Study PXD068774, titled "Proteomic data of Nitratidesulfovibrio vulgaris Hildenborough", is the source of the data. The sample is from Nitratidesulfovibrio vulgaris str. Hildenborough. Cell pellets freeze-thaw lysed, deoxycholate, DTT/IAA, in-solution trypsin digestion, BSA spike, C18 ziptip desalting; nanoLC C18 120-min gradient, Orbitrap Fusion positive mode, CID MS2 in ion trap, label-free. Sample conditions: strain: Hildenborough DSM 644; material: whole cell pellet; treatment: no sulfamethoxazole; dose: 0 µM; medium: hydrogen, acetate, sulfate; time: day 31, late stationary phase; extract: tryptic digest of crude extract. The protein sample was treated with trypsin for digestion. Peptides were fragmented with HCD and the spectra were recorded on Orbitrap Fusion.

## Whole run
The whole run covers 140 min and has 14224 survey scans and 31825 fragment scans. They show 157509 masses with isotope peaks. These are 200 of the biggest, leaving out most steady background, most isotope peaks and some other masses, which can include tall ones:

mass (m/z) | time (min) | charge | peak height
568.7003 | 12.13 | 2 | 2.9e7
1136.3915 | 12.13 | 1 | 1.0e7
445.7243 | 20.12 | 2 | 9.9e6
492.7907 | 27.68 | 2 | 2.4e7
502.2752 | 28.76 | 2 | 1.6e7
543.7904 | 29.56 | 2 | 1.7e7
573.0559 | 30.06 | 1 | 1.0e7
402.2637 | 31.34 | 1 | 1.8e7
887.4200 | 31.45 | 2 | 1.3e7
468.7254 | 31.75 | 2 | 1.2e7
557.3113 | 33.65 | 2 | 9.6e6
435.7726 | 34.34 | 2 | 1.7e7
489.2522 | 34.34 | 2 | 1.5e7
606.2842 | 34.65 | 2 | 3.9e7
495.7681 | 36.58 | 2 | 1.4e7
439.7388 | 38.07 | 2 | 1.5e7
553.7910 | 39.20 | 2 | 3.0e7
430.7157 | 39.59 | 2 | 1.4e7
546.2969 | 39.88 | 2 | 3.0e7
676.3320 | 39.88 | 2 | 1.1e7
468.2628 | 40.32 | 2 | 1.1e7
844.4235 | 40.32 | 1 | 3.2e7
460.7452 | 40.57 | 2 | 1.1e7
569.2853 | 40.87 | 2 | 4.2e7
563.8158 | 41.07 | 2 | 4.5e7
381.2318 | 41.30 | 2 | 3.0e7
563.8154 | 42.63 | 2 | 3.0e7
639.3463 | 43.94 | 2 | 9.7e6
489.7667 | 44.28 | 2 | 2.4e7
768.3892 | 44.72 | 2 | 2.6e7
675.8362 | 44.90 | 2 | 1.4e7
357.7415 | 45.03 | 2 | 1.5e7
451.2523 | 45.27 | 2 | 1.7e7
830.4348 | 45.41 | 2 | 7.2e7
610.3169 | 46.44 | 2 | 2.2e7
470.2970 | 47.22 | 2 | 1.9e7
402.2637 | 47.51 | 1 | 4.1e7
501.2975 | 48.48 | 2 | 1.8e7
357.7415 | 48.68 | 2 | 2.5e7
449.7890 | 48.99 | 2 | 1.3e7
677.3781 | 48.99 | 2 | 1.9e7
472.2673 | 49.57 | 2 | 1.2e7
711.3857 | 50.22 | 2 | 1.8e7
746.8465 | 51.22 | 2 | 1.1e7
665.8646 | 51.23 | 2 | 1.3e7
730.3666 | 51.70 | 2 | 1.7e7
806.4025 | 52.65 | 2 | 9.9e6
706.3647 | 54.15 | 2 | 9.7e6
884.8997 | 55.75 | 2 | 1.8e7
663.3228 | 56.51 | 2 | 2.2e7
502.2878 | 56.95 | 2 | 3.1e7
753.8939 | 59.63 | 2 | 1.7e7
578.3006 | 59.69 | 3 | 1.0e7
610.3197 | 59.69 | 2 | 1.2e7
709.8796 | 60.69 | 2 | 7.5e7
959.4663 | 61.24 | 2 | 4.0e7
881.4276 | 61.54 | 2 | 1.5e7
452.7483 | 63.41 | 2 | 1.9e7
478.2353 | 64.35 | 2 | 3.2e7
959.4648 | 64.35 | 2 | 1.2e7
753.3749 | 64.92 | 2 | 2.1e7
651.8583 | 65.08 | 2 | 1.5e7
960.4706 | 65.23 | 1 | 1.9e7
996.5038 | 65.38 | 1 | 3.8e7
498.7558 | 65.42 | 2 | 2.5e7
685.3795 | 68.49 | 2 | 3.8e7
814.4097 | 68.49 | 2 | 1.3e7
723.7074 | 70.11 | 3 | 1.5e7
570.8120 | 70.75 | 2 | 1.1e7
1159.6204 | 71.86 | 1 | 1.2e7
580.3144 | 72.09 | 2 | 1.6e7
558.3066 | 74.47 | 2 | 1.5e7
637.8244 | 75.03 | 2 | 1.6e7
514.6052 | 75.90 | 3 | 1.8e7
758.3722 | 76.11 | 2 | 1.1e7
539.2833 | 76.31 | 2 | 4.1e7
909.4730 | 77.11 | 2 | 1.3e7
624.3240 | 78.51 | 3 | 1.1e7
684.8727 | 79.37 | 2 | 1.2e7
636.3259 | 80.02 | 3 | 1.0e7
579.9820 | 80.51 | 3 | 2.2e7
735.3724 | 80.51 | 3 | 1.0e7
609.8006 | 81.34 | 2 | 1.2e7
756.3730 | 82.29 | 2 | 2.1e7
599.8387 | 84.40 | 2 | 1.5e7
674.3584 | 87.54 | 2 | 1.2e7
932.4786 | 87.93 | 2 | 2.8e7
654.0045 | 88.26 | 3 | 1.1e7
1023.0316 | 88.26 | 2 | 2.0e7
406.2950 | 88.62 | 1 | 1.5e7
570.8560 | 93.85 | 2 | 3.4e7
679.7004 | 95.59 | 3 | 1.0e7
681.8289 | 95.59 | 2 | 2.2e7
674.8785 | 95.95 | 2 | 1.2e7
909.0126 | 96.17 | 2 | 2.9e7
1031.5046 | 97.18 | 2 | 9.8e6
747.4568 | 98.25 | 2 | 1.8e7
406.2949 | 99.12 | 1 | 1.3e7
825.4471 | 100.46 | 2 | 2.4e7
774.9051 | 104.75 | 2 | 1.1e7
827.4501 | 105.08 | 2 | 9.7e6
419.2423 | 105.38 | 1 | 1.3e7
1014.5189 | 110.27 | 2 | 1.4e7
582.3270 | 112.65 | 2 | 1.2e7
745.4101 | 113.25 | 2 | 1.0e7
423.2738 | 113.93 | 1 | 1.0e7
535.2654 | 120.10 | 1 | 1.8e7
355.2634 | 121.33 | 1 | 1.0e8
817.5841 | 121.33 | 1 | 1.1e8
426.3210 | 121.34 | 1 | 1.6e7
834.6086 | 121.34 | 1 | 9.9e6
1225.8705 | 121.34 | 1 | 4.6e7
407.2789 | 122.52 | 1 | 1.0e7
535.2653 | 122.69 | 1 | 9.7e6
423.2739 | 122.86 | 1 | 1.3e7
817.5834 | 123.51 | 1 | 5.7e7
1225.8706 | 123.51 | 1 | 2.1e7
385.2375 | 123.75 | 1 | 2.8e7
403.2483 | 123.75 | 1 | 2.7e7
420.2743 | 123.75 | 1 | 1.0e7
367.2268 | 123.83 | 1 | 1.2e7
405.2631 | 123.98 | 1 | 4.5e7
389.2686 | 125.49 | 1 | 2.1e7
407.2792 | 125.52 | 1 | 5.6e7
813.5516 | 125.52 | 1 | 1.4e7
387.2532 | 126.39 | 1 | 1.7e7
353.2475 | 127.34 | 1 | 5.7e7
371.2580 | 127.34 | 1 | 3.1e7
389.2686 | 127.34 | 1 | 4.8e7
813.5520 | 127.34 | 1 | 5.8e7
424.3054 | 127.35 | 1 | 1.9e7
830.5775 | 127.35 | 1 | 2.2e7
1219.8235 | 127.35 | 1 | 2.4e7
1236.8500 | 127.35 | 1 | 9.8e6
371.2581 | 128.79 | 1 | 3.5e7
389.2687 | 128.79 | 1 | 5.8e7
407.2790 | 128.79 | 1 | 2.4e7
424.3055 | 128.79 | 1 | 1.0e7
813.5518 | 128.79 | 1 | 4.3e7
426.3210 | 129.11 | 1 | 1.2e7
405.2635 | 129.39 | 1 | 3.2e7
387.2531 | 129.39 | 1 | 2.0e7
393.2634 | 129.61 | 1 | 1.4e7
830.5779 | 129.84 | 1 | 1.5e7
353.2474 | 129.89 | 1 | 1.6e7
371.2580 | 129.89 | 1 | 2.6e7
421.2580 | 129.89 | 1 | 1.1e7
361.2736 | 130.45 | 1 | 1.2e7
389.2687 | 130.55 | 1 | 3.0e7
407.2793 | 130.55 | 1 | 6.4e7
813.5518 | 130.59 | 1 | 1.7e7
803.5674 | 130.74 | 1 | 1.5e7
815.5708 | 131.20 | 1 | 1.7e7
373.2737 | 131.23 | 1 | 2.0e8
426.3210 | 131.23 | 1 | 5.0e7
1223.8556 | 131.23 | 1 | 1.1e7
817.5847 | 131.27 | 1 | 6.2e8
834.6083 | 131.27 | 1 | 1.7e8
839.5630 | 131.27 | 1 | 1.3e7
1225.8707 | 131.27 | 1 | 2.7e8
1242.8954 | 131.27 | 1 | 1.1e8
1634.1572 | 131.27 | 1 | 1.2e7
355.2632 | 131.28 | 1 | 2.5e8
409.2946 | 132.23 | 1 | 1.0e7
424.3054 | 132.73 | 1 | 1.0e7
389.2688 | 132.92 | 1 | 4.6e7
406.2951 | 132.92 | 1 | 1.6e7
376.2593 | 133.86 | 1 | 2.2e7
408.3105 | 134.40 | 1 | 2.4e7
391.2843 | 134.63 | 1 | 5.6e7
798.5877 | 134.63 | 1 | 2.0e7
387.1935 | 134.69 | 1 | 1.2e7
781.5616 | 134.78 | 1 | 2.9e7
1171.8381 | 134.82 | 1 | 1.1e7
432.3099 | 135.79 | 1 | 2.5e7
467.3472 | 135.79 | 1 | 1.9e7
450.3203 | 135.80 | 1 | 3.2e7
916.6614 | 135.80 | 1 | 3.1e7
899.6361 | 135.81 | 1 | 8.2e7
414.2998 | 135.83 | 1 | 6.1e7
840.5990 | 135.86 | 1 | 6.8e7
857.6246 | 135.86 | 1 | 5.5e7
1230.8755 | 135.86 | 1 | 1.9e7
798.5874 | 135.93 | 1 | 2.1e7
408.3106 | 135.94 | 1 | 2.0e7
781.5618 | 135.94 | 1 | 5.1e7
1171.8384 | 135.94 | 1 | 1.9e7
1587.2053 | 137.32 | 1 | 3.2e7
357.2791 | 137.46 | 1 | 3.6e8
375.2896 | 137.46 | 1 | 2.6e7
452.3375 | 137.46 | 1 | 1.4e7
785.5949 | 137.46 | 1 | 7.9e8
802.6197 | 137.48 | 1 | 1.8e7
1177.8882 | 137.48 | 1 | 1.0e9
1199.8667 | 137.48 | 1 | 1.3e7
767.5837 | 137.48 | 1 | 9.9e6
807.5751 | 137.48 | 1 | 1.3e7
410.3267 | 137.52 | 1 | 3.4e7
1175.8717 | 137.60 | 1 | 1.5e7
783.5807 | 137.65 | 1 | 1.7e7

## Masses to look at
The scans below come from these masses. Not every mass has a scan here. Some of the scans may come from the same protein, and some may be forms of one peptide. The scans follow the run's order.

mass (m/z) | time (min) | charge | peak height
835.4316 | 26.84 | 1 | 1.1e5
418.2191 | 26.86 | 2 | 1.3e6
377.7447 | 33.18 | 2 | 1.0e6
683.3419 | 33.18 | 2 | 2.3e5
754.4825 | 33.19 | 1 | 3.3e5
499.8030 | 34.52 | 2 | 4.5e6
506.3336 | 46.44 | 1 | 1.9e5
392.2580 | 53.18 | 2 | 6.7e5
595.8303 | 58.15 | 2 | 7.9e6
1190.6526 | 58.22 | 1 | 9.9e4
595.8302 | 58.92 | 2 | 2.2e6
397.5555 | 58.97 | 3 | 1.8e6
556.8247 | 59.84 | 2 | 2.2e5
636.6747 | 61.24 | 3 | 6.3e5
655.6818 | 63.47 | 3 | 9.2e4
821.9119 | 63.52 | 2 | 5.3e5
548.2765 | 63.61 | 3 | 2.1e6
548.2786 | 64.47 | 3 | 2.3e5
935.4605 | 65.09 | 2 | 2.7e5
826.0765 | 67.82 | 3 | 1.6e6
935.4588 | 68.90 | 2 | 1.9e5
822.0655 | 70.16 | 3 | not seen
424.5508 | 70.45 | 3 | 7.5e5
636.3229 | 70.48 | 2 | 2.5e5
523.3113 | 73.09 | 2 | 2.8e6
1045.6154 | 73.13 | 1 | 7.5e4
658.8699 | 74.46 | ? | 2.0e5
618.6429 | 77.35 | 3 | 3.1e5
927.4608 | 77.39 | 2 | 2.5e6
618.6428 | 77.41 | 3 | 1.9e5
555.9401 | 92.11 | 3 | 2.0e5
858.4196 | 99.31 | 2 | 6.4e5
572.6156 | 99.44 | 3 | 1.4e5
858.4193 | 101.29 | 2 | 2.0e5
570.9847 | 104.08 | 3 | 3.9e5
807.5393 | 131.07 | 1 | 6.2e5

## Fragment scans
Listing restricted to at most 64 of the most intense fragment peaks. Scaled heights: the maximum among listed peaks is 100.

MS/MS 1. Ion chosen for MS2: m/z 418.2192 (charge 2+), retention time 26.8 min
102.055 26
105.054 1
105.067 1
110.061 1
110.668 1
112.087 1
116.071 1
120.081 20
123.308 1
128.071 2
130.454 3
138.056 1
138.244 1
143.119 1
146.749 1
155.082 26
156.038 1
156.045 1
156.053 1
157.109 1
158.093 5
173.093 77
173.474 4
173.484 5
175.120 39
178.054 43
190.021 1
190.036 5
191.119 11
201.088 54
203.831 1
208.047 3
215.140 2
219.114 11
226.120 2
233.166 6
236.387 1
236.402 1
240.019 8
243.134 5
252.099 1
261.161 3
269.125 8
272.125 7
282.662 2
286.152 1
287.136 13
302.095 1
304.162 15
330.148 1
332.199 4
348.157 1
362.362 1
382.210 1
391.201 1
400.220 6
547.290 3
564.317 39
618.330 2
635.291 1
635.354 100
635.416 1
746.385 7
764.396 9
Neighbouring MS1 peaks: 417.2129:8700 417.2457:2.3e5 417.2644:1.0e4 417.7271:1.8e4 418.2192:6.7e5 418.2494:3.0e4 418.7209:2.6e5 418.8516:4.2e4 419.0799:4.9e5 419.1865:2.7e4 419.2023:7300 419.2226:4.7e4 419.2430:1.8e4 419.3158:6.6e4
Explained peaks: 102.055 immonium E, 112.087 immonium R-NH3, 120.081 immonium F, 157.109 y1-H2O, 158.093 y1-NH3, 173.093 a2, 175.120 y1, 191.119 AF-CO internal, 201.088 b2, 215.140 IE-CO internal, 219.114 AF internal, 233.166 FI-CO internal, 243.134 IE internal, 261.161 FI internal, 272.125 b3, 282.662 y4++, 286.152 y2-H2O, 287.136 y2-NH3, 304.162 y2, 330.148 EAF-H2O internal, 332.199 AFI internal, 348.157 EAF internal, 400.220 y3-NH3, 547.290 y4-NH3, 564.317 y4, 618.330 y5-NH3, 635.354 y5, 746.385 y6-H2O, 764.396 y6
Suggested sequence: AEAFIER [98%]
Source protein: Pyruvate kinase (pyk, Q728T8)

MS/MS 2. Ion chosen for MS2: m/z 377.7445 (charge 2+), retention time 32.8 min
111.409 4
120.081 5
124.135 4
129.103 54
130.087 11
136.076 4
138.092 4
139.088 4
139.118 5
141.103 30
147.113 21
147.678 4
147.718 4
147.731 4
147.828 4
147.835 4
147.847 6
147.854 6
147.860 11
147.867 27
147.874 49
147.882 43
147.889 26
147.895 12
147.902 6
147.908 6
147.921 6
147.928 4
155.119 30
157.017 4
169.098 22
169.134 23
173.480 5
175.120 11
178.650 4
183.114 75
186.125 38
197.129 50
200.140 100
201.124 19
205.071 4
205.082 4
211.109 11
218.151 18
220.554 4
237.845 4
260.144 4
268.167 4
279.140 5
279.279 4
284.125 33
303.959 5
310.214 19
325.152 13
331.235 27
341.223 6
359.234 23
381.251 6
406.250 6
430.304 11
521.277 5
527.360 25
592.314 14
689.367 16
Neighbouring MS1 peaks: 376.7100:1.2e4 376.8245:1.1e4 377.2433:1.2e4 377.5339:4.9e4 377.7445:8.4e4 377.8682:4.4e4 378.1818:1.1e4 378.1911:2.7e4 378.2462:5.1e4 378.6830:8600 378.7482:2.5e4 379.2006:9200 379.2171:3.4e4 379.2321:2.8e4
Explained peaks: 129.103 y1-H2O, 130.087 y1-NH3, 147.113 y1, 200.140 a2, 201.124 y2-NH3, 211.109 b2-NH3, 218.151 y2, 310.214 IPV internal, 331.235 y3, 381.251 PVIA internal, 406.250 b4-H2O, 430.304 y4, 527.360 y5
Suggested sequence: NIPVIAK [90%]
Source protein: Pyruvate kinase (pyk, Q728T8)

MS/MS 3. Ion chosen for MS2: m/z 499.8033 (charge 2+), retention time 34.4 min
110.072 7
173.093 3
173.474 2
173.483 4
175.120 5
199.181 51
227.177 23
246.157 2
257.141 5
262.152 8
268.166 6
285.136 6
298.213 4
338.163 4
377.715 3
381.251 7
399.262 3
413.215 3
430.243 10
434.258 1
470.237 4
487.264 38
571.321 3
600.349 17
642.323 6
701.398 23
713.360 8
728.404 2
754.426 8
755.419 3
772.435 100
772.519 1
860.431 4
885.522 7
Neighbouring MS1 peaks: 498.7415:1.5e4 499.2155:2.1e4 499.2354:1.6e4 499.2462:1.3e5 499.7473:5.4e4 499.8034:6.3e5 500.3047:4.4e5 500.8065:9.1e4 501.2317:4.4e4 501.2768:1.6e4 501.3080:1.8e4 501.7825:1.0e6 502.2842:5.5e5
Explained peaks: 173.093 AT internal, 175.120 y1, 199.181 a2, 227.177 b2, 262.152 y2, 268.166 IGP internal, 298.213 b3, 377.715 y8-H2O++, 381.251 b4-H2O, 399.262 b4, 413.215 y4-NH3, 430.243 y4, 434.258 y9-H2O++, 470.237 y5-NH3, 487.264 y5, 600.349 y6, 701.398 y7, 754.426 y8-H2O, 772.435 y8, 885.522 y9
Suggested sequence: IIATIGPASR [99%]
Source protein: Pyruvate kinase (pyk, Q728T8)

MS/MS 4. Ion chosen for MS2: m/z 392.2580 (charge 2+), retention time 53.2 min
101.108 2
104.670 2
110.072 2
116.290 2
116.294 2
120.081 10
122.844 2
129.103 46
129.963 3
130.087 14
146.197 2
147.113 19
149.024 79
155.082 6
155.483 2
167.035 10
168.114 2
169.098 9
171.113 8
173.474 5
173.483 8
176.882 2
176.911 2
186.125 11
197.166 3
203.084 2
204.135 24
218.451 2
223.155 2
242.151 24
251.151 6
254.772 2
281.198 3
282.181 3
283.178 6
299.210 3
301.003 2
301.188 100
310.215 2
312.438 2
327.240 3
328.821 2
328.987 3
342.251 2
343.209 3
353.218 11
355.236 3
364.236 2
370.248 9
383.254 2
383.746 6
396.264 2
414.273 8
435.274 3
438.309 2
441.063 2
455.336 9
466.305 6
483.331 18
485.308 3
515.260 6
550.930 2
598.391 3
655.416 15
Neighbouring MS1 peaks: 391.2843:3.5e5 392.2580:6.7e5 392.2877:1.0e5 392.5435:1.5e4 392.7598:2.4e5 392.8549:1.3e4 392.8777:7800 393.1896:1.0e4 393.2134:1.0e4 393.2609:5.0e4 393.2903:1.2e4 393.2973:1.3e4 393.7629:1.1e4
Explained peaks: 101.108 a1, 129.103 y1-H2O, 130.087 y1-NH3, 147.113 y1, 155.082 PG internal, 168.114 b2-H2O, 169.098 b2-NH3, 171.113 GL internal, 186.125 b2, 204.135 y2, 242.151 GLA internal, 281.198 b3-H2O, 282.181 b3-NH3, 283.178 y3-H2O, 299.210 b3, 301.188 y3, 342.251 a4, 353.218 b4-NH3, 355.236 GLAL internal, 370.248 b4, 383.254 precursor-H2O++, 383.746 precursor-NH3++, 396.264 y4-H2O, 414.273 y4, 455.336 a5, 466.305 b5-NH3, 483.331 b5, 485.308 y5, 598.391 y6, 655.416 y7
Suggested sequence: KGLALPGK [99%]
Source protein: Pyruvate kinase (pyk, Q728T8)

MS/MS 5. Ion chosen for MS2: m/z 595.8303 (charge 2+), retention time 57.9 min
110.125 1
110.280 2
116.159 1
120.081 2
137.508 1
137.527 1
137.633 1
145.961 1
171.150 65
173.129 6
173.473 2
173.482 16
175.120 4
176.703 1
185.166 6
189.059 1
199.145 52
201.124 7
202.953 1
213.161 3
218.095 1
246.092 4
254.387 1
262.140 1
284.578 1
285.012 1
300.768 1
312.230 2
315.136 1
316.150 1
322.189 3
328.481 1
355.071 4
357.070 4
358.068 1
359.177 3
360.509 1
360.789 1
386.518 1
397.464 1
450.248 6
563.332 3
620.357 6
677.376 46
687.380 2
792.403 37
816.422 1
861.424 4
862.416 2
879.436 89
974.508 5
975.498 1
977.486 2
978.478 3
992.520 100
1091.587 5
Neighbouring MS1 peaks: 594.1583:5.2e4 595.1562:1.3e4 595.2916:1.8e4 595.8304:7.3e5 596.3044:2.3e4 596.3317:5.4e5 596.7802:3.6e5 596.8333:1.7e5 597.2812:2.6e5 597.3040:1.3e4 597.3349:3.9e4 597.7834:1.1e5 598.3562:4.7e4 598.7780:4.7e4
Explained peaks: 120.081 immonium F, 171.150 a2, 173.129 LS-CO internal, 175.120 y1, 185.166 VL-CO internal, 199.145 b2, 201.124 LS internal, 213.161 VL internal, 312.230 b3, 316.150 LSD internal, 322.189 y2, 450.248 y3, 563.332 y4, 620.357 y5, 677.376 y6, 792.403 y7, 861.424 y8-H2O, 862.416 y8-NH3, 879.436 y8, 974.508 y9-H2O, 975.498 y9-NH3, 992.520 y9, 1091.587 y10
Suggested sequence: VVLSDGGLQFR [99%]
Source protein: Pyruvate kinase (pyk, Q728T8)

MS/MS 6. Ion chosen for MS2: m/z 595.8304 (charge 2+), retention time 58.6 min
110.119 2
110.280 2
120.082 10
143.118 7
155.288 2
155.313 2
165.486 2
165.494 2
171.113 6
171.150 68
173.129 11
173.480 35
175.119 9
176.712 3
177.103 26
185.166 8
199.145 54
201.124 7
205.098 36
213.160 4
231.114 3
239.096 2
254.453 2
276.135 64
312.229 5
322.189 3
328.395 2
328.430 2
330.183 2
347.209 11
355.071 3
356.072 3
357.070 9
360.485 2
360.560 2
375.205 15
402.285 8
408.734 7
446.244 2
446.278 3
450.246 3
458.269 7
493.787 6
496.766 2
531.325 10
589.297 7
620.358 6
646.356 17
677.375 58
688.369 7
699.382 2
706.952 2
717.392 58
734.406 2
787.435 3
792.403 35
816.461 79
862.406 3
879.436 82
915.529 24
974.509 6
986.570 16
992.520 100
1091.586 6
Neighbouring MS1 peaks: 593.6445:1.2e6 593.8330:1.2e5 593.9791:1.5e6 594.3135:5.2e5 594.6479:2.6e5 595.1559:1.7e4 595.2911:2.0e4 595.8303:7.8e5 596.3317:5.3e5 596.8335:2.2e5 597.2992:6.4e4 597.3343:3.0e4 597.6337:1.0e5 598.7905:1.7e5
The same precursor as scan 5. Recurring here: scan 5's y2, y3, y5, y6, y7, y8, y9 and y10.
Explained peaks: 120.082 immonium F, 143.118 GL-CO internal, 171.113 GL internal, 171.150 a2, 173.129 LS-CO internal, 175.119 y1, 185.166 VL-CO internal, 199.145 b2, 201.124 LS internal, 213.160 VL internal, 276.135 QF internal, 312.229 b3, 322.189 y2, 446.244 GLQF internal, 450.246 y3, 496.766 y9++, 620.358 y5, 677.375 y6, 792.403 y7, 862.406 y8-NH3, 879.436 y8, 974.509 y9-H2O, 992.520 y9, 1091.586 y10
Suggested sequence: VVLSDGGLQFR [99%]
Source protein: Pyruvate kinase (pyk, Q728T8)

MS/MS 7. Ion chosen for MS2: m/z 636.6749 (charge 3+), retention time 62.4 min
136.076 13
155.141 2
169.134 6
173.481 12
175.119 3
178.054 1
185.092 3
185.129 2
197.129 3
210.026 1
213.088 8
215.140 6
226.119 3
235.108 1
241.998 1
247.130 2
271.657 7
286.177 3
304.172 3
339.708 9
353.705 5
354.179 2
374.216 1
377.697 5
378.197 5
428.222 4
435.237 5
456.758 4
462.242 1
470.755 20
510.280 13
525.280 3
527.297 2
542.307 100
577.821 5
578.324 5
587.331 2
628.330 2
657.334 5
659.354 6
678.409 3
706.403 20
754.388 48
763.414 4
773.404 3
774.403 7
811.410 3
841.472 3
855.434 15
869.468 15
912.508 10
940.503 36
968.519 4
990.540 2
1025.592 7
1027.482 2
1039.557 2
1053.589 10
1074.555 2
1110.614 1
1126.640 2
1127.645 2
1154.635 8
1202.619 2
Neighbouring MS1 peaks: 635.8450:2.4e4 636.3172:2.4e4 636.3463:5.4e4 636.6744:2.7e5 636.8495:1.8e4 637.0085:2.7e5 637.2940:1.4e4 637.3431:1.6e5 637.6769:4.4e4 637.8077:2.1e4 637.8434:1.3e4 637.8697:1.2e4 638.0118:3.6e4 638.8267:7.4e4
Explained peaks: 136.076 immonium Y, 169.134 PV-CO internal, 175.119 y1, 185.092 PD-CO internal, 185.129 AI internal, 197.129 PV internal, 213.088 PD internal, 215.140 IT internal, 226.119 PQ internal, 235.108 YA internal, 247.130 b4-NH3++, 271.657 y5++, 286.177 AIT internal, 304.172 b5++, 353.705 b6++, 354.179 PQQ internal, 374.216 y3, 377.697 y7++, 428.222 y8++, 435.237 b7++, 462.242 b8-NH3++, 470.755 b8++, 510.280 b4, 525.280 y5-NH3, 527.297 b9++, 542.307 y5, 577.821 b10++, 578.324 b10++ M+1, 657.334 y6, 678.409 a6, 706.403 b6, 754.388 y7, 841.472 a7, 855.434 y8, 869.468 b7, 912.508 a8, 940.503 b8, 968.519 y9, 1025.592 a9, 1039.557 y10, 1053.589 b9, 1126.640 a10, 1127.645 a10 M+1, 1154.635 b10, 1202.619 y11
Suggested sequence: RPQQPVYAITPDPAAQR [99%]
Source protein: Pyruvate kinase (pyk, Q728T8)

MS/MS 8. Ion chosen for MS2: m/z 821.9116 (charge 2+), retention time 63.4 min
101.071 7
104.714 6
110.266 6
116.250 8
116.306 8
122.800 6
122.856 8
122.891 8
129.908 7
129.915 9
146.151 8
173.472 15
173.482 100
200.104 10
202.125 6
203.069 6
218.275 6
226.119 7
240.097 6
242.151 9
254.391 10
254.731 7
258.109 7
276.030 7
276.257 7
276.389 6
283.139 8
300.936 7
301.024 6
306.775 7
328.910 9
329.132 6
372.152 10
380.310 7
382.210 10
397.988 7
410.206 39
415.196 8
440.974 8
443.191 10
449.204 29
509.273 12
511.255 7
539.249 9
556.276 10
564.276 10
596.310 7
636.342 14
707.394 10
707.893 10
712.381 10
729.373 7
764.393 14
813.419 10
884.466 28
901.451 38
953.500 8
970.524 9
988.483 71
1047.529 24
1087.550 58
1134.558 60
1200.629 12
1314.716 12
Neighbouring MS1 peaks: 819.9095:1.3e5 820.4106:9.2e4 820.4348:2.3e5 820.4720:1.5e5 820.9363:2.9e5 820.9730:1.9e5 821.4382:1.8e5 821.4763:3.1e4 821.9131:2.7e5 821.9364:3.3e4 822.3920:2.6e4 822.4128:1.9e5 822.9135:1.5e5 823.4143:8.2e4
Explained peaks: 240.097 b3-NH3, 258.109 ADA internal, 372.152 b4, 415.196 a5, 443.191 b5, 539.249 b6-NH3, 556.276 b6, 564.276 y6, 636.342 y13++, 729.373 y15++, 764.393 y8, 901.451 y9, 988.483 y10, 1087.550 y11, 1200.629 y12
Suggested sequence: ANADAIVSHSLSGSSAR [99%]
Source protein: Pyruvate kinase (pyk, Q728T8)

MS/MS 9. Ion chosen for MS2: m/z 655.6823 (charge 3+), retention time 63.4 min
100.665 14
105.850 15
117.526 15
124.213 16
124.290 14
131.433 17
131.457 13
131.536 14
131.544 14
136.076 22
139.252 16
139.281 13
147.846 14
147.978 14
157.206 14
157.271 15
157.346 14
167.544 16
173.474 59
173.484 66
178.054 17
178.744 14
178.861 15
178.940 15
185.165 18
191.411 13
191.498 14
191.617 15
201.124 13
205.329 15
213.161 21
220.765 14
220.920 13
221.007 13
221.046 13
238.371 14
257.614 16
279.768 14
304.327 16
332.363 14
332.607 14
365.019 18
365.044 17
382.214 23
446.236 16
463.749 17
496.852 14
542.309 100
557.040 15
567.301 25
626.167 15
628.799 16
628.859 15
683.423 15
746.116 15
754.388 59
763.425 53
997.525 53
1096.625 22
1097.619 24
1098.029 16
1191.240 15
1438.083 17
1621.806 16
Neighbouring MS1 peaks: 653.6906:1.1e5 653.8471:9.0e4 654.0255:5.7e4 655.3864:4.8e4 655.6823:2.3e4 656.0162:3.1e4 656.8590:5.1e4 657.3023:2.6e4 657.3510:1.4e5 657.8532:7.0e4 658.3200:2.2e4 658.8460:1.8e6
Explained peaks: 136.076 immonium Y, 382.214 b6++, 463.749 b7++, 542.309 y5, 567.301 b4, 754.388 y7, 763.425 b6, 997.525 b8
Suggested sequence: [Carbamidomethyl]-RPQQPVYAITPDPAAQR [30%]; or something unlisted [70%]
Source protein: Pyruvate kinase (pyk, Q728T8), if the peptide is right

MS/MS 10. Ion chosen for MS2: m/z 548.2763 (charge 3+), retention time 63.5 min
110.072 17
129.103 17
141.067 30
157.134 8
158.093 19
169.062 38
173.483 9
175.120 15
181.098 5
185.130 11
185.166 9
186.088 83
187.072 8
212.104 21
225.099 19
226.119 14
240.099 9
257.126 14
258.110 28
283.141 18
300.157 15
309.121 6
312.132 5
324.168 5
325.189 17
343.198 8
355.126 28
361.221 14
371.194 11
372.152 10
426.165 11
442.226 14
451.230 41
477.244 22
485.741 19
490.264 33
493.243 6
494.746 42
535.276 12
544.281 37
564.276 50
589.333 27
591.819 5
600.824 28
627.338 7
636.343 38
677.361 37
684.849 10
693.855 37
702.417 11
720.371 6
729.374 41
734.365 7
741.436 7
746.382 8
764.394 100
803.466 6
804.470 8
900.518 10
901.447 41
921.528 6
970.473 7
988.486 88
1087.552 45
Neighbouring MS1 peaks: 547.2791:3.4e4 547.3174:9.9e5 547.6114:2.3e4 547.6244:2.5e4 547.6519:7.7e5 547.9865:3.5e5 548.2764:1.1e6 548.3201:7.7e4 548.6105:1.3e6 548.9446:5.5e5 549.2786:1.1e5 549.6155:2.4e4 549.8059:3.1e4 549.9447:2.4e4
The same neutral mass as scan 8, in a different charge state and at about the same time. Recurring here: scan 8's b4, y6, y8, y9, y10, y11, y13++ and y15++.
Explained peaks: 110.072 immonium H, 157.134 AI-CO internal, 158.093 a2, 169.062 b2-NH3, 175.120 y1, 185.130 AI internal, 186.088 b2, 187.072 AD internal, 225.099 SH internal, 240.099 b3-NH3, 257.126 b3, 258.110 ADA internal, 300.157 DAI internal, 312.132 SHS internal, 324.168 VSH internal, 355.126 b4-NH3, 371.194 ADAI internal, 372.152 b4, 426.165 b5-NH3, 442.226 y9-H2O++, 451.230 y9++, 477.244 y5, 485.741 y10-H2O++, 494.746 y10++, 535.276 y11-H2O++, 544.281 y11++, 564.276 y6, 591.819 y12-H2O++, 600.824 y12++, 627.338 y13-H2O++, 636.343 y13++, 677.361 y7, 684.849 y14-H2O++, 693.855 y14++, 720.371 y15-H2O++, 729.374 y15++, 746.382 y8-H2O, 764.394 y8, 901.447 y9, 970.473 y10-H2O, 988.486 y10, 1087.552 y11
Suggested sequence: ANADAIVSHSLSGSSAR [99%]
Source protein: Pyruvate kinase (pyk, Q728T8)
Likely co-fragmented peptide: KVPQVSTPTLVEVSR/3 at m/z 547.32, with 361.221 y3, 490.264 y4, 589.333 y5, 702.417 y6, 803.466 y7, 900.518 y8

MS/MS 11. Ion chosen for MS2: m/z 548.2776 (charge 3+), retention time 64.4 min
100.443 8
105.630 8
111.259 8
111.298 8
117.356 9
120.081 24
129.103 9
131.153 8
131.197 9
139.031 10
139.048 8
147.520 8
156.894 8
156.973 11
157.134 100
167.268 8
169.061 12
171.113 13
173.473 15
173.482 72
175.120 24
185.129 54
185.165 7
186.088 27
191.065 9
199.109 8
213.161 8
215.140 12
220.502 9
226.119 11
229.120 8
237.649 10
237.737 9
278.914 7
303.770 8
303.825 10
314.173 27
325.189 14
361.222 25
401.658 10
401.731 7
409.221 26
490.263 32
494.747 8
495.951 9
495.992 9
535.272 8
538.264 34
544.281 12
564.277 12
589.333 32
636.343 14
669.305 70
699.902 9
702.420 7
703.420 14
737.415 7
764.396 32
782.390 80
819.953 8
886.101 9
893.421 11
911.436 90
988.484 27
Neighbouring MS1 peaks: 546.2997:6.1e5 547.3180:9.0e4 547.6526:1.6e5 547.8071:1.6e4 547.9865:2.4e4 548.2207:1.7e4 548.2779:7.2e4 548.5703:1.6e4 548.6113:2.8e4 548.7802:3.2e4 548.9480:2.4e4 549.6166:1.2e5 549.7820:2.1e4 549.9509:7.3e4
The same neutral mass as scan 8, in a different charge state. The peaks in common include scan 8's y6, y8, y10 and y13++.
Explained peaks: 169.061 b2-NH3, 175.120 y1, 186.088 b2, 494.747 y10++, 535.272 y11-H2O++, 538.264 b6-H2O, 544.281 y11++, 564.277 y6, 636.343 y13++, 764.396 y8, 988.484 y10
Suggested sequence: ANADAIVSHSLSGSSAR [90%]
Source protein: Pyruvate kinase (pyk, Q728T8)

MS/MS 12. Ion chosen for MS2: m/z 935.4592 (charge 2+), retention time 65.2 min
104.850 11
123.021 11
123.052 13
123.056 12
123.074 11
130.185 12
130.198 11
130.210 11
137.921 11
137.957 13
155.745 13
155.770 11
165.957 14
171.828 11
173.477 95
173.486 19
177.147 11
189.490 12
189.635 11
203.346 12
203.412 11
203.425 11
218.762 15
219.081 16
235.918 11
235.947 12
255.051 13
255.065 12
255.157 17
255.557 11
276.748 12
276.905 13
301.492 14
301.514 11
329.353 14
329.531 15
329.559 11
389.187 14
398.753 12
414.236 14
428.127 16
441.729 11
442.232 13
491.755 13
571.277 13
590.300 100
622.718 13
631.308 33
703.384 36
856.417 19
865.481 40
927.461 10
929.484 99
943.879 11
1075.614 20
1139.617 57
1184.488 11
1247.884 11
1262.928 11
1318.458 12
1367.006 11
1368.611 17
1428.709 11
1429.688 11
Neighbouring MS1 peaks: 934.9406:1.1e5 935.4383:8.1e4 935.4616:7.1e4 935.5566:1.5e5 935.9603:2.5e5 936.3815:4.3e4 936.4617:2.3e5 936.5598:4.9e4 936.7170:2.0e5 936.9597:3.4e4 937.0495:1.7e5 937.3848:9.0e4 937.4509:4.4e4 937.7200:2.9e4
Explained peaks: 414.236 a5, 442.232 b5, 571.277 b6, 590.300 y5, 703.384 y6, 865.481 y8-CH4SO, 929.484 y8, 1075.614 y10-CH4SO, 1139.617 y10, 1428.709 y12
Suggested sequence: GDLGVEC[Carbamidomethyl]PLPELPAM[Oxidation]QK [90%]
Source protein: Pyruvate kinase (pyk, Q728T8)

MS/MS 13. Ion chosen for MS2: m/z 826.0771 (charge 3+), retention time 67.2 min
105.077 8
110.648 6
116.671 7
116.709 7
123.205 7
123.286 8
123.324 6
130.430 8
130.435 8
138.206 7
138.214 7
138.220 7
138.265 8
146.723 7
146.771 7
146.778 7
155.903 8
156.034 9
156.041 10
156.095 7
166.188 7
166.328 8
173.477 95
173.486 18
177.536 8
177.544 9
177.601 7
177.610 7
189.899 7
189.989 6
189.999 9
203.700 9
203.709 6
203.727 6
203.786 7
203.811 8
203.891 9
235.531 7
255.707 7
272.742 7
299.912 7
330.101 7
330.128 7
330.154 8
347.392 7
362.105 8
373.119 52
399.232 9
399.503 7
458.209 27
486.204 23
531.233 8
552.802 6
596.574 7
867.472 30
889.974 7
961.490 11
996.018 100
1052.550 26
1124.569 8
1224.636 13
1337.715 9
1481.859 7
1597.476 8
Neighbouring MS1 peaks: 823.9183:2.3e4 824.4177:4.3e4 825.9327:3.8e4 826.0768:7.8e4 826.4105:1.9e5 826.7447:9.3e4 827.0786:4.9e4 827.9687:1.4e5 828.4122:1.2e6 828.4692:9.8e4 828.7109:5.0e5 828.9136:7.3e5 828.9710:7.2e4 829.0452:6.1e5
Explained peaks: 373.119 b3, 458.209 a4, 486.204 b4, 867.472 y8, 889.974 y18++, 996.018 y20++, 1052.550 y10, 1224.636 y12, 1337.715 y13
Suggested sequence: C[Carbamidomethyl]PDIPDGADVVITAGQPKPGDTPR [90%]
Source protein: Pyruvate kinase (pyk, Q728T8)

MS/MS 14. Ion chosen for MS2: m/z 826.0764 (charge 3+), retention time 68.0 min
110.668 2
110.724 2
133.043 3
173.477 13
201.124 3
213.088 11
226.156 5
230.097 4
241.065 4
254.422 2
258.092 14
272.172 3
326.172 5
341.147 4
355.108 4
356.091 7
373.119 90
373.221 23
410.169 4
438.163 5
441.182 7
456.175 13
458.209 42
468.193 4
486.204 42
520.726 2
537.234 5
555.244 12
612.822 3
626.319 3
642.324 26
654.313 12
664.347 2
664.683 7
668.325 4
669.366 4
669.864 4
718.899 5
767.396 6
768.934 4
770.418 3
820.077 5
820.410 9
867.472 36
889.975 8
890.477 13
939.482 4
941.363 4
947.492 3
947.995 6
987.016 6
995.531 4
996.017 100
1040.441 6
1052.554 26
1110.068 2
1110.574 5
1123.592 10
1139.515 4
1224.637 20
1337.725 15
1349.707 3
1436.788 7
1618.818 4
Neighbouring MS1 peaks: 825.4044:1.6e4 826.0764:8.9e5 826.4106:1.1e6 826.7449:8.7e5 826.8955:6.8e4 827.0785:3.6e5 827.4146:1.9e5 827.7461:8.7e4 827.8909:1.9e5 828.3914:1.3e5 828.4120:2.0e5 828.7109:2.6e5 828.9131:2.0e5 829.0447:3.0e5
The same precursor as scan 13. Shared peaks include scan 13's b3, b4, y8, y10, y12, y13, y18++ and y20++.
Explained peaks: 133.043 a1, 213.088 PD internal, 226.156 PK internal, 230.097 a2, 258.092 b2, 272.172 y2, 326.172 PDI internal, 341.147 PDGA internal, 355.108 b3-H2O, 373.119 b3, 373.221 y3, 456.175 PDGAD internal, 458.209 a4, 468.193 b4-H2O, 486.204 b4, 555.244 PDGADV internal, 612.822 y12++, 642.324 y6, 669.366 y13++, 669.864 y13++ M+1, 718.899 y14++, 770.418 y7, 820.077 precursor-H2O+++, 820.410 precursor-NH3+++, 867.472 y8, 889.975 y18++, 890.477 y18++ M+1, 941.363 b9, 947.492 y19++, 947.995 y19++ M+1, 987.016 y20-H2O++, 995.531 y9, 996.017 y20++, 1040.441 b10, 1052.554 y10, 1110.068 y22++, 1123.592 y11, 1139.515 b11, 1224.637 y12, 1337.725 y13, 1436.788 y14
Suggested sequence: C[Carbamidomethyl]PDIPDGADVVITAGQPKPGDTPR [99%]
Source protein: Pyruvate kinase (pyk, Q728T8)

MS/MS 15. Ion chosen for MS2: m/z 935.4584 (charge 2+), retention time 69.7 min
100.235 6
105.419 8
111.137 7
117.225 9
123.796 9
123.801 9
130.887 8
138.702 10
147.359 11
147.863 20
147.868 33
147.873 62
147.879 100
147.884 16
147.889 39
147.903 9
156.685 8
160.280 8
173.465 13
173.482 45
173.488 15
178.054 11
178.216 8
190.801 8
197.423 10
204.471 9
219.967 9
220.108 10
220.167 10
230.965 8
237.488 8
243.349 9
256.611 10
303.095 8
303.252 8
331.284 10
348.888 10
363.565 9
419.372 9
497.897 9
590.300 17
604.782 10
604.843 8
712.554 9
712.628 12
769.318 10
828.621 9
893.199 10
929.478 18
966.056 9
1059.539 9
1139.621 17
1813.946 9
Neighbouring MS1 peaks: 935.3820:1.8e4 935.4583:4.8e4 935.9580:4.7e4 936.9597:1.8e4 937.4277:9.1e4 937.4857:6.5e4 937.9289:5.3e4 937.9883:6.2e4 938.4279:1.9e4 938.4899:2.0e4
The same precursor as scan 12, but 4 min later. Shared peaks include scan 12's y5, y8 and y10.
Explained peaks: 590.300 y5, 929.478 y8, 1139.621 y10
Suggested sequence: GDLGVEC[Carbamidomethyl]PLPELPAM[Oxidation]QK [60%]; or something unlisted [40%]
Source protein: Pyruvate kinase (pyk, Q728T8), if the peptide is right

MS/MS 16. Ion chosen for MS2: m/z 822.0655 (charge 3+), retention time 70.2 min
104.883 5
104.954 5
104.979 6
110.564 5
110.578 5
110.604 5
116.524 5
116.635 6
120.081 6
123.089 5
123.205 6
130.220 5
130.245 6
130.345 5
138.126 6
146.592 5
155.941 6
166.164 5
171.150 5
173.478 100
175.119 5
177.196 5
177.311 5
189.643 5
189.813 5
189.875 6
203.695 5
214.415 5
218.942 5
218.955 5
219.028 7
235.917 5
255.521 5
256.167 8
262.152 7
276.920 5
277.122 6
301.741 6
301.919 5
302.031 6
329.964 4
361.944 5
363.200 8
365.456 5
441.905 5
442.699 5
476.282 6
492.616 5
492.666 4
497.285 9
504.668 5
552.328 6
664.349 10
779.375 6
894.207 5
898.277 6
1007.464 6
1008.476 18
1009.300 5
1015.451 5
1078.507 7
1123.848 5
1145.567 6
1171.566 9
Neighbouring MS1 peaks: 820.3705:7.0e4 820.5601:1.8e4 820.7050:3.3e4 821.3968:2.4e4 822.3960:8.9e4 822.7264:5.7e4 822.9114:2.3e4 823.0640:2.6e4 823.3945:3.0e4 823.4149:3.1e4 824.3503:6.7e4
Explained peaks: 120.081 immonium F, 171.150 a2, 175.119 y1, 262.152 y2, 363.200 y3, 476.282 y4, 664.349 y6, 779.375 y7, 1007.464 y9, 1078.507 y10
Suggested sequence: VVDKGPNGTFELEANNN[Deamidated]GMITSR [90%]
Source protein: Pyruvate kinase (pyk, Q728T8)

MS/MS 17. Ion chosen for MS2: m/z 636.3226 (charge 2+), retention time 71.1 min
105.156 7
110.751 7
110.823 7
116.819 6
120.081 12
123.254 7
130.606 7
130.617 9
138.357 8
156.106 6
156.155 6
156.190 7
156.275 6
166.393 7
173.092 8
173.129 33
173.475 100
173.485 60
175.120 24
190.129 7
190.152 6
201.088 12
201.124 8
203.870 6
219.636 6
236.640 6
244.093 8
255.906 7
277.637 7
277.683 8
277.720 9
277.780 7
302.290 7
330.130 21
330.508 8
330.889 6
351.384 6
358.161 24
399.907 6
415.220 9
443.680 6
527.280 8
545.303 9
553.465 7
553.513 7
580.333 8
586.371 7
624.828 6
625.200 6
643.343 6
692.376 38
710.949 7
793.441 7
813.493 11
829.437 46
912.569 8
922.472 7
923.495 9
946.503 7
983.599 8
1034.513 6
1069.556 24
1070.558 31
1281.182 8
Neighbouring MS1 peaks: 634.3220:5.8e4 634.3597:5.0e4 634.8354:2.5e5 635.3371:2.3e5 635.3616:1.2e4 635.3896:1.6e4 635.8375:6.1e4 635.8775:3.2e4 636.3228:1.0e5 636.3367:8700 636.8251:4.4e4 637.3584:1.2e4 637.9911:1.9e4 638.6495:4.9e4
Explained peaks: 120.081 immonium F, 173.092 a2, 175.120 y1, 201.088 b2, 330.130 b3, 415.220 y6++, 527.280 y8-H2O++, 545.303 y4, 692.376 y5, 829.437 y6
Suggested sequence: AEELHFELQR [99%]
Source protein: Pyruvate kinase (pyk, Q728T8)

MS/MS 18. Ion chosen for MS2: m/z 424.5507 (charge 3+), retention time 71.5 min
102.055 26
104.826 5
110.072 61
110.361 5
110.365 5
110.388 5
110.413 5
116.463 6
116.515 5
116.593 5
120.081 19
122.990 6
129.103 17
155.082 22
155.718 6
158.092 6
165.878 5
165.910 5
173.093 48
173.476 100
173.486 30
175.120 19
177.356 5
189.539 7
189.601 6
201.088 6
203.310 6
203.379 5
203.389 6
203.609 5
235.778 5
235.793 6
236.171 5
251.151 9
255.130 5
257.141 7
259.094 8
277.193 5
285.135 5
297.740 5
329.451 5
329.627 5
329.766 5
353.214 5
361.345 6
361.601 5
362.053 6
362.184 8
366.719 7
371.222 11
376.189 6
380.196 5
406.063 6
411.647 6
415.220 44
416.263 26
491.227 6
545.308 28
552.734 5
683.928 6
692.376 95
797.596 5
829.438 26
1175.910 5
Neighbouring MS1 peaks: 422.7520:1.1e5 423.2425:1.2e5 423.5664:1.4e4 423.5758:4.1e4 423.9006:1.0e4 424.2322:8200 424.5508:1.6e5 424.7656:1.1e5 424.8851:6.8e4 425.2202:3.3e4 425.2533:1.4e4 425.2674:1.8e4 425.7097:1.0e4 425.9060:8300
Same neutral mass as scan 17, at another charge and at about the same time. The peaks in common include scan 17's b2, y1, y4, y5, y6 and y6++.
Explained peaks: 102.055 immonium E, 110.072 immonium H, 120.081 immonium F, 158.092 y1-NH3, 173.093 a2, 175.120 y1, 201.088 b2, 251.151 LH internal, 257.141 HF-CO internal, 259.094 EE internal, 285.135 HF internal, 362.184 ELH-H2O internal, 380.196 ELH internal, 415.220 y6++, 416.263 y3, 545.308 y4, 692.376 y5, 829.438 y6
Suggested sequence: AEELHFELQR [99%]
Source protein: Pyruvate kinase (pyk, Q728T8)

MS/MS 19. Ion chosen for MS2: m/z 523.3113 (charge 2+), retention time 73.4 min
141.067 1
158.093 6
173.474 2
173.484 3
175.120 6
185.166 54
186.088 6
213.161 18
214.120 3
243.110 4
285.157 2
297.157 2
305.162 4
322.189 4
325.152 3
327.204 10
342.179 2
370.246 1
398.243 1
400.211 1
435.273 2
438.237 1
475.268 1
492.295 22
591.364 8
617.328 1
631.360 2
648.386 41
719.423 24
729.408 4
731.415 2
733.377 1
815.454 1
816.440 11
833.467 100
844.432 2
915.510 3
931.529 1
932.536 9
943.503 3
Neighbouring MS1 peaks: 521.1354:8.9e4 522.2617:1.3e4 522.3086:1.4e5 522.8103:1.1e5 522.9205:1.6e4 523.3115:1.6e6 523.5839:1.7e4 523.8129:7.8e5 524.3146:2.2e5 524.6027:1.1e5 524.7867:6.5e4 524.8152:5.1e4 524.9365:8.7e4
Explained peaks: 158.093 y1-NH3, 175.120 y1, 185.166 a2, 186.088 NA internal, 213.161 b2, 214.120 VN internal, 243.110 NAG internal, 285.157 VNA internal, 305.162 y2-NH3, 322.189 y2, 327.204 b3, 342.179 VNAG internal, 370.246 a4, 398.243 b4, 435.273 y3, 438.237 b5-NH3, 475.268 y4-NH3, 492.295 y4, 591.364 y5, 631.360 y6-NH3, 648.386 y6, 719.423 y7, 816.440 y8-NH3, 833.467 y8, 915.510 y9-NH3, 932.536 y9
Suggested sequence: LVNAGVGIFR [99%]
Source protein: Pyruvate kinase (pyk, Q728T8)

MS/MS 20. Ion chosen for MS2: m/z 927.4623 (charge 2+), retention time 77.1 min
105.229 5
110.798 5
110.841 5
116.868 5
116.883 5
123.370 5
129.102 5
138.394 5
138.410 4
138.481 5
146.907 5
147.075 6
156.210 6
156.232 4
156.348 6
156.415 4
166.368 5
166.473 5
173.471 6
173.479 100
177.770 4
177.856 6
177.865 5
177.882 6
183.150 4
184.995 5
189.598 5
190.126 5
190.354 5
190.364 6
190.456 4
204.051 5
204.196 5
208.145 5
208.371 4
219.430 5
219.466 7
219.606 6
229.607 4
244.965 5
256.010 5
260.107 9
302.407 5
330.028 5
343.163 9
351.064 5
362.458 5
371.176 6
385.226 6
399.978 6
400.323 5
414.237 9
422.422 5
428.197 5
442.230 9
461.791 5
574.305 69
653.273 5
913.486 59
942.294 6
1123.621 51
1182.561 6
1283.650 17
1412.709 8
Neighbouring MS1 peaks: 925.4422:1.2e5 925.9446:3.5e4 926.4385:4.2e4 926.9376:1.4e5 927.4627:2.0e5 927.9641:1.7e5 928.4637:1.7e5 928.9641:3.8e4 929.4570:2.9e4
Compared with scan 12, the neutral mass is about 15.99 Da lighter. The peaks in common include scan 12's b5. Moved by the same mass: scan 12's y5 to 574.305, y8 to 913.486, y10 to 1123.621, y12 to 1412.709.
Explained peaks: 129.102 y1-H2O, 343.163 b4, 371.176 C[Carbamidomethyl]PL internal, 414.237 a5, 428.197 PAMQ internal, 442.230 b5, 574.305 y5, 913.486 y8, 1123.621 y10, 1283.650 y11, 1412.709 y12
Suggested sequence: GDLGVEC[Carbamidomethyl]PLPELPAMQK [90%]
Source protein: Pyruvate kinase (pyk, Q728T8)

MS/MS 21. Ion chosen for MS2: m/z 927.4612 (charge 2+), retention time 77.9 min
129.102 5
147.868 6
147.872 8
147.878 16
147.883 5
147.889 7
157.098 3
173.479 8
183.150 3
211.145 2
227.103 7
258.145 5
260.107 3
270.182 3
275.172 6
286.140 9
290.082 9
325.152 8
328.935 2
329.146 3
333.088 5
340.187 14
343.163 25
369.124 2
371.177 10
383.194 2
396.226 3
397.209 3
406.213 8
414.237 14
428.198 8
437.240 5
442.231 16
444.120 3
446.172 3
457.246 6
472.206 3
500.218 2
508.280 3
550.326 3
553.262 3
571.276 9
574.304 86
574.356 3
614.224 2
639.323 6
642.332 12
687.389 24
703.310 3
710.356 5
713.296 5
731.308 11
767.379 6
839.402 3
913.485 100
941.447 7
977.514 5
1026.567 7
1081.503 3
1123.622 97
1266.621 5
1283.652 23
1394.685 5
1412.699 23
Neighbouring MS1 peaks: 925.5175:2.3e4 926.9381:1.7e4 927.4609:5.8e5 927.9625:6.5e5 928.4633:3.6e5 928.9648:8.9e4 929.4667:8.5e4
Same precursor as scan 20. The peaks in common include scan 20's b4, b5, y5, y8, y10, y11 and y12.
Explained peaks: 129.102 y1-H2O, 157.098 GV internal, 183.150 PL-CO internal, 211.145 PL internal, 227.103 PE internal, 258.145 a3, 260.107 MQ internal, 270.182 LGV internal, 275.172 y2, 286.140 b3, 290.082 EC[Carbamidomethyl] internal, 325.152 b4-H2O, 340.187 LPE internal, 343.163 b4, 371.177 C[Carbamidomethyl]PL internal, 406.213 y3, 414.237 a5, 428.198 PAMQ internal, 437.240 PLPE internal, 442.231 b5, 446.172 GVEC[Carbamidomethyl] internal, 457.246 y8++, 500.218 EC[Carbamidomethyl]PL internal, 508.280 PELPA internal, 550.326 PLPEL internal, 553.262 b6-H2O, 571.276 b6, 574.304 y5, 639.323 PELPAM internal, 642.332 y11++, 687.389 y6, 703.310 a7, 713.296 b7-H2O, 731.308 b7, 913.485 y8, 941.447 b9, 1026.567 y9, 1123.622 y10, 1266.621 y11-NH3, 1283.652 y11, 1394.685 y12-H2O, 1412.699 y12
Suggested sequence: GDLGVEC[Carbamidomethyl]PLPELPAMQK [99%]
Source protein: Pyruvate kinase (pyk, Q728T8)

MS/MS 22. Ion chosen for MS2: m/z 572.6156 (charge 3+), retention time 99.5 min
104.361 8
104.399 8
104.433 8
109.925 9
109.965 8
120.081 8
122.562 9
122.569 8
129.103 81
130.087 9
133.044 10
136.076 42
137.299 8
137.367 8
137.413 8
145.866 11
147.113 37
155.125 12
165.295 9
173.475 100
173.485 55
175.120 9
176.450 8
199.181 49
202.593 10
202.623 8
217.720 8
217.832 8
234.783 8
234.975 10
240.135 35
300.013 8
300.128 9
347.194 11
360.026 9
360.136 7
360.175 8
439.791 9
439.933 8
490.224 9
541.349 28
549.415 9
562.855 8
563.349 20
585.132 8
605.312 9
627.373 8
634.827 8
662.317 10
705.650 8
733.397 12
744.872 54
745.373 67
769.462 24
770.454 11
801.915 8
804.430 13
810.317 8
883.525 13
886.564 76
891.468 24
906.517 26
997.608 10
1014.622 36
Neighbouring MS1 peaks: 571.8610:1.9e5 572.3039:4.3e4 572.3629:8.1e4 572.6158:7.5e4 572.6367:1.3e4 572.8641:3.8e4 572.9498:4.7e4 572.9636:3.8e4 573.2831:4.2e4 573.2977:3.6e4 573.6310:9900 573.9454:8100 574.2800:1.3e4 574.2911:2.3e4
Explained peaks: 120.081 immonium F, 129.103 y1-H2O, 130.087 y1-NH3, 133.044 immonium C(cam), 136.076 immonium Y, 147.113 y1, 347.194 y3, 662.317 b7, 733.397 y6, 804.430 y7, 891.468 y8
Suggested sequence: GSADFLAYSAC[Carbamidomethyl]LLAEK [90%]
Source protein: Pyruvate kinase (pyk, Q728T8)

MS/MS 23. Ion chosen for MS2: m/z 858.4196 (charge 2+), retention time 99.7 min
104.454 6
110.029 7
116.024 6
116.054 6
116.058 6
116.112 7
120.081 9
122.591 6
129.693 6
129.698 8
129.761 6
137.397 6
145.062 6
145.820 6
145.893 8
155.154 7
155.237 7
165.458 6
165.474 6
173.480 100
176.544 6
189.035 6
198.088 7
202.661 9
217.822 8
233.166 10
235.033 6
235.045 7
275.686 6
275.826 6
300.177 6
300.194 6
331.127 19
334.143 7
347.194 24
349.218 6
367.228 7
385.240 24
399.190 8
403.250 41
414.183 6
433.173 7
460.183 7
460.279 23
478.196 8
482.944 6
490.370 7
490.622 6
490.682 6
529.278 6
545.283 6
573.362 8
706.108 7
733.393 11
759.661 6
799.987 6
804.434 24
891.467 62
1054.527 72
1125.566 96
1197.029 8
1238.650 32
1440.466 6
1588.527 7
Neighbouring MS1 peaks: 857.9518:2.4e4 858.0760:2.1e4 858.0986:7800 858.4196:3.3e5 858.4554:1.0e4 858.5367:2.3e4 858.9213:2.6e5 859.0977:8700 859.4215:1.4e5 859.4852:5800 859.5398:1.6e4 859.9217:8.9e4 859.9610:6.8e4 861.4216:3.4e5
Same neutral mass as scan 22, in a different charge state and at about the same time. The peaks in common include scan 22's y3, y6, y7 and y8.
Explained peaks: 120.081 immonium F, 145.062 b2, 198.088 b3-H2O, 331.127 b4, 334.143 ADF internal, 347.194 y3, 460.183 b5-H2O, 460.279 y4, 478.196 b5, 573.362 y5, 733.393 y6, 804.434 y7, 891.467 y8, 1054.527 y9, 1125.566 y10, 1238.650 y11
Suggested sequence: GSADFLAYSAC[Carbamidomethyl]LLAEK [99%]
Source protein: Pyruvate kinase (pyk, Q728T8)

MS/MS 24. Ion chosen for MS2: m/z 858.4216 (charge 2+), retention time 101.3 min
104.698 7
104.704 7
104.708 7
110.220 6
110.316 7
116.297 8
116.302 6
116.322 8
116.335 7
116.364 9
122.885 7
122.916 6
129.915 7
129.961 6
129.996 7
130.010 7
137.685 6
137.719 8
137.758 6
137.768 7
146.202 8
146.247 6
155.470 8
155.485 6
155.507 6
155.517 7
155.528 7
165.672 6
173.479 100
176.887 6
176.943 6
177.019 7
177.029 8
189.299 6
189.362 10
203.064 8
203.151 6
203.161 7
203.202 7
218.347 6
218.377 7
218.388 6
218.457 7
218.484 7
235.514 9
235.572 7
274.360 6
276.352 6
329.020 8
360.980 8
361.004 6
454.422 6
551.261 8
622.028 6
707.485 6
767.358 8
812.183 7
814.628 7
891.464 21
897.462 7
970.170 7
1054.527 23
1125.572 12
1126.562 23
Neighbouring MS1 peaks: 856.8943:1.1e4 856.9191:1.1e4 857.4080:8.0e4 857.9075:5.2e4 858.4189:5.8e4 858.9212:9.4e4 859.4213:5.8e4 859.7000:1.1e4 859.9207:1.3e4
The same precursor as scan 23, but 2 min later. The peaks in common include that scan's y8, y9 and y10.
Explained peaks: 891.464 y8, 1054.527 y9, 1125.572 y10
Suggested sequence: GSADFLAYSAC[Carbamidomethyl]LLAEK [60%]; or something unlisted [40%]
Source protein: Pyruvate kinase (pyk, Q728T8), if the peptide is right

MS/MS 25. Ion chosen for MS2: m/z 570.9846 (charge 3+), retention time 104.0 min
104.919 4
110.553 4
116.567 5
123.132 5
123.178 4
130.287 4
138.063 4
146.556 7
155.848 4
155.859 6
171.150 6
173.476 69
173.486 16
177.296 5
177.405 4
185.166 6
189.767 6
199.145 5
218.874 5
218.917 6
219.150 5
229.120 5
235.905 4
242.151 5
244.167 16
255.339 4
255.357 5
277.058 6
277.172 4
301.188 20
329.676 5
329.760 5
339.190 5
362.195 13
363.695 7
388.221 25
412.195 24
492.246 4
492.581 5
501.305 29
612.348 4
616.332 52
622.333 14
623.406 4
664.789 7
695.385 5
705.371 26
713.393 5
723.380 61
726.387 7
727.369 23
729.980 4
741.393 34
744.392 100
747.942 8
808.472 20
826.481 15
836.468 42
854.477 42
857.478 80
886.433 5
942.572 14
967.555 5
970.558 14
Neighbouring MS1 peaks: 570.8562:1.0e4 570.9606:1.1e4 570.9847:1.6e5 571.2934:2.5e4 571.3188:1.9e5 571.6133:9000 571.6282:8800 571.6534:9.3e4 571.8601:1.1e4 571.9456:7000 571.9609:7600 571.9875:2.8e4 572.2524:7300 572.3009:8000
Explained peaks: 229.120 DL internal, 242.151 y5-H2O++, 244.167 y2, 301.188 y3, 362.195 b7-H2O++, 363.695 y7-H2O++, 388.221 y4, 412.195 b4-H2O, 501.305 y5, 616.332 y6, 622.333 b6-H2O, 713.393 a7, 723.380 b7-H2O, 726.387 y7-H2O, 727.369 y7-NH3, 741.393 b7, 744.392 y7, 747.942 y14++, 826.481 a8, 836.468 b8-H2O, 854.477 b8, 857.478 y8, 967.555 b9, 970.558 y9
Suggested sequence: ESGRPLTILQDLSGPK [99%]
Source protein: Pyruvate kinase (pyk, Q728T8)

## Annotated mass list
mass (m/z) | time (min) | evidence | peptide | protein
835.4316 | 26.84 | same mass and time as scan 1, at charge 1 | AEAFIER | pyk
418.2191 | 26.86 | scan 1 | AEAFIER | pyk
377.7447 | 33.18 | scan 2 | NIPVIAK | pyk
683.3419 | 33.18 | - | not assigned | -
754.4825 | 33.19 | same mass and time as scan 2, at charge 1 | NIPVIAK | pyk
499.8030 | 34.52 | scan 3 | IIATIGPASR | pyk
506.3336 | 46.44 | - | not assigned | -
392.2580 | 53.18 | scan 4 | KGLALPGK | pyk
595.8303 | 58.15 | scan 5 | VVLSDGGLQFR | pyk
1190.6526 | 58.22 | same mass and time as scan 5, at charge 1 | VVLSDGGLQFR | pyk
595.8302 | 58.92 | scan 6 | VVLSDGGLQFR | pyk
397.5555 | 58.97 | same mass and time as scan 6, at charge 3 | VVLSDGGLQFR | pyk
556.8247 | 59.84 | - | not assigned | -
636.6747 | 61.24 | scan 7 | RPQQPVYAITPDPAAQR | pyk
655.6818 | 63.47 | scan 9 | [Carbamidomethyl]-RPQQPVYAITPDPAAQR (only a guess) | pyk, if the peptide is right
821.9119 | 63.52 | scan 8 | ANADAIVSHSLSGSSAR | pyk
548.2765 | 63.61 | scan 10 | ANADAIVSHSLSGSSAR | pyk
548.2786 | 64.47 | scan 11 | ANADAIVSHSLSGSSAR | pyk
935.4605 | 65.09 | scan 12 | GDLGVEC[Carbamidomethyl]PLPELPAM[Oxidation]QK | pyk
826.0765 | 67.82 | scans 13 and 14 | C[Carbamidomethyl]PDIPDGADVVITAGQPKPGDTPR | pyk
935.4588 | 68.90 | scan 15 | GDLGVEC[Carbamidomethyl]PLPELPAM[Oxidation]QK (uncertain) | pyk, if the peptide is right
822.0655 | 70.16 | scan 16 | VVDKGPNGTFELEANNN[Deamidated]GMITSR | pyk
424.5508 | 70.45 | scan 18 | AEELHFELQR | pyk
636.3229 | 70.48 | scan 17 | AEELHFELQR | pyk
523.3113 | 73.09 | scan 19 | LVNAGVGIFR | pyk
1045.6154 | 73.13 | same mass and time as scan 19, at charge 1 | LVNAGVGIFR | pyk
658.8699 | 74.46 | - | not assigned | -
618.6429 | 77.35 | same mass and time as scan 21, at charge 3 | GDLGVEC[Carbamidomethyl]PLPELPAMQK | pyk
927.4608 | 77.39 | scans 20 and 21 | GDLGVEC[Carbamidomethyl]PLPELPAMQK | pyk
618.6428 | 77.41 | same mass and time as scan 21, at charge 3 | GDLGVEC[Carbamidomethyl]PLPELPAMQK | pyk
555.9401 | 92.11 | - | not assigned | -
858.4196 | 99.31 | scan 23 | GSADFLAYSAC[Carbamidomethyl]LLAEK | pyk
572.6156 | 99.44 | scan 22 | GSADFLAYSAC[Carbamidomethyl]LLAEK | pyk
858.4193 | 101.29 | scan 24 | GSADFLAYSAC[Carbamidomethyl]LLAEK (uncertain) | pyk, if the peptide is right
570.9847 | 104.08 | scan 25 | ESGRPLTILQDLSGPK | pyk
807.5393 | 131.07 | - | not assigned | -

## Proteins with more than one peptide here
- Scans 1, 2, 3, 4, 5, 6, 7, 8, 10, 11, 12, 13, 14, 16, 17, 18, 19, 20, 21, 22, 23 and 25: 14 peptides of Pyruvate kinase (pyk, Q728T8). These scans cover residues 5-14, 22-31, 55-70, 121-162, 212-218, 243-259, 333-342, 351-383, 389-405 and 429-459 of its 469 residues. Scans 9, 15 and 24 may belong here too.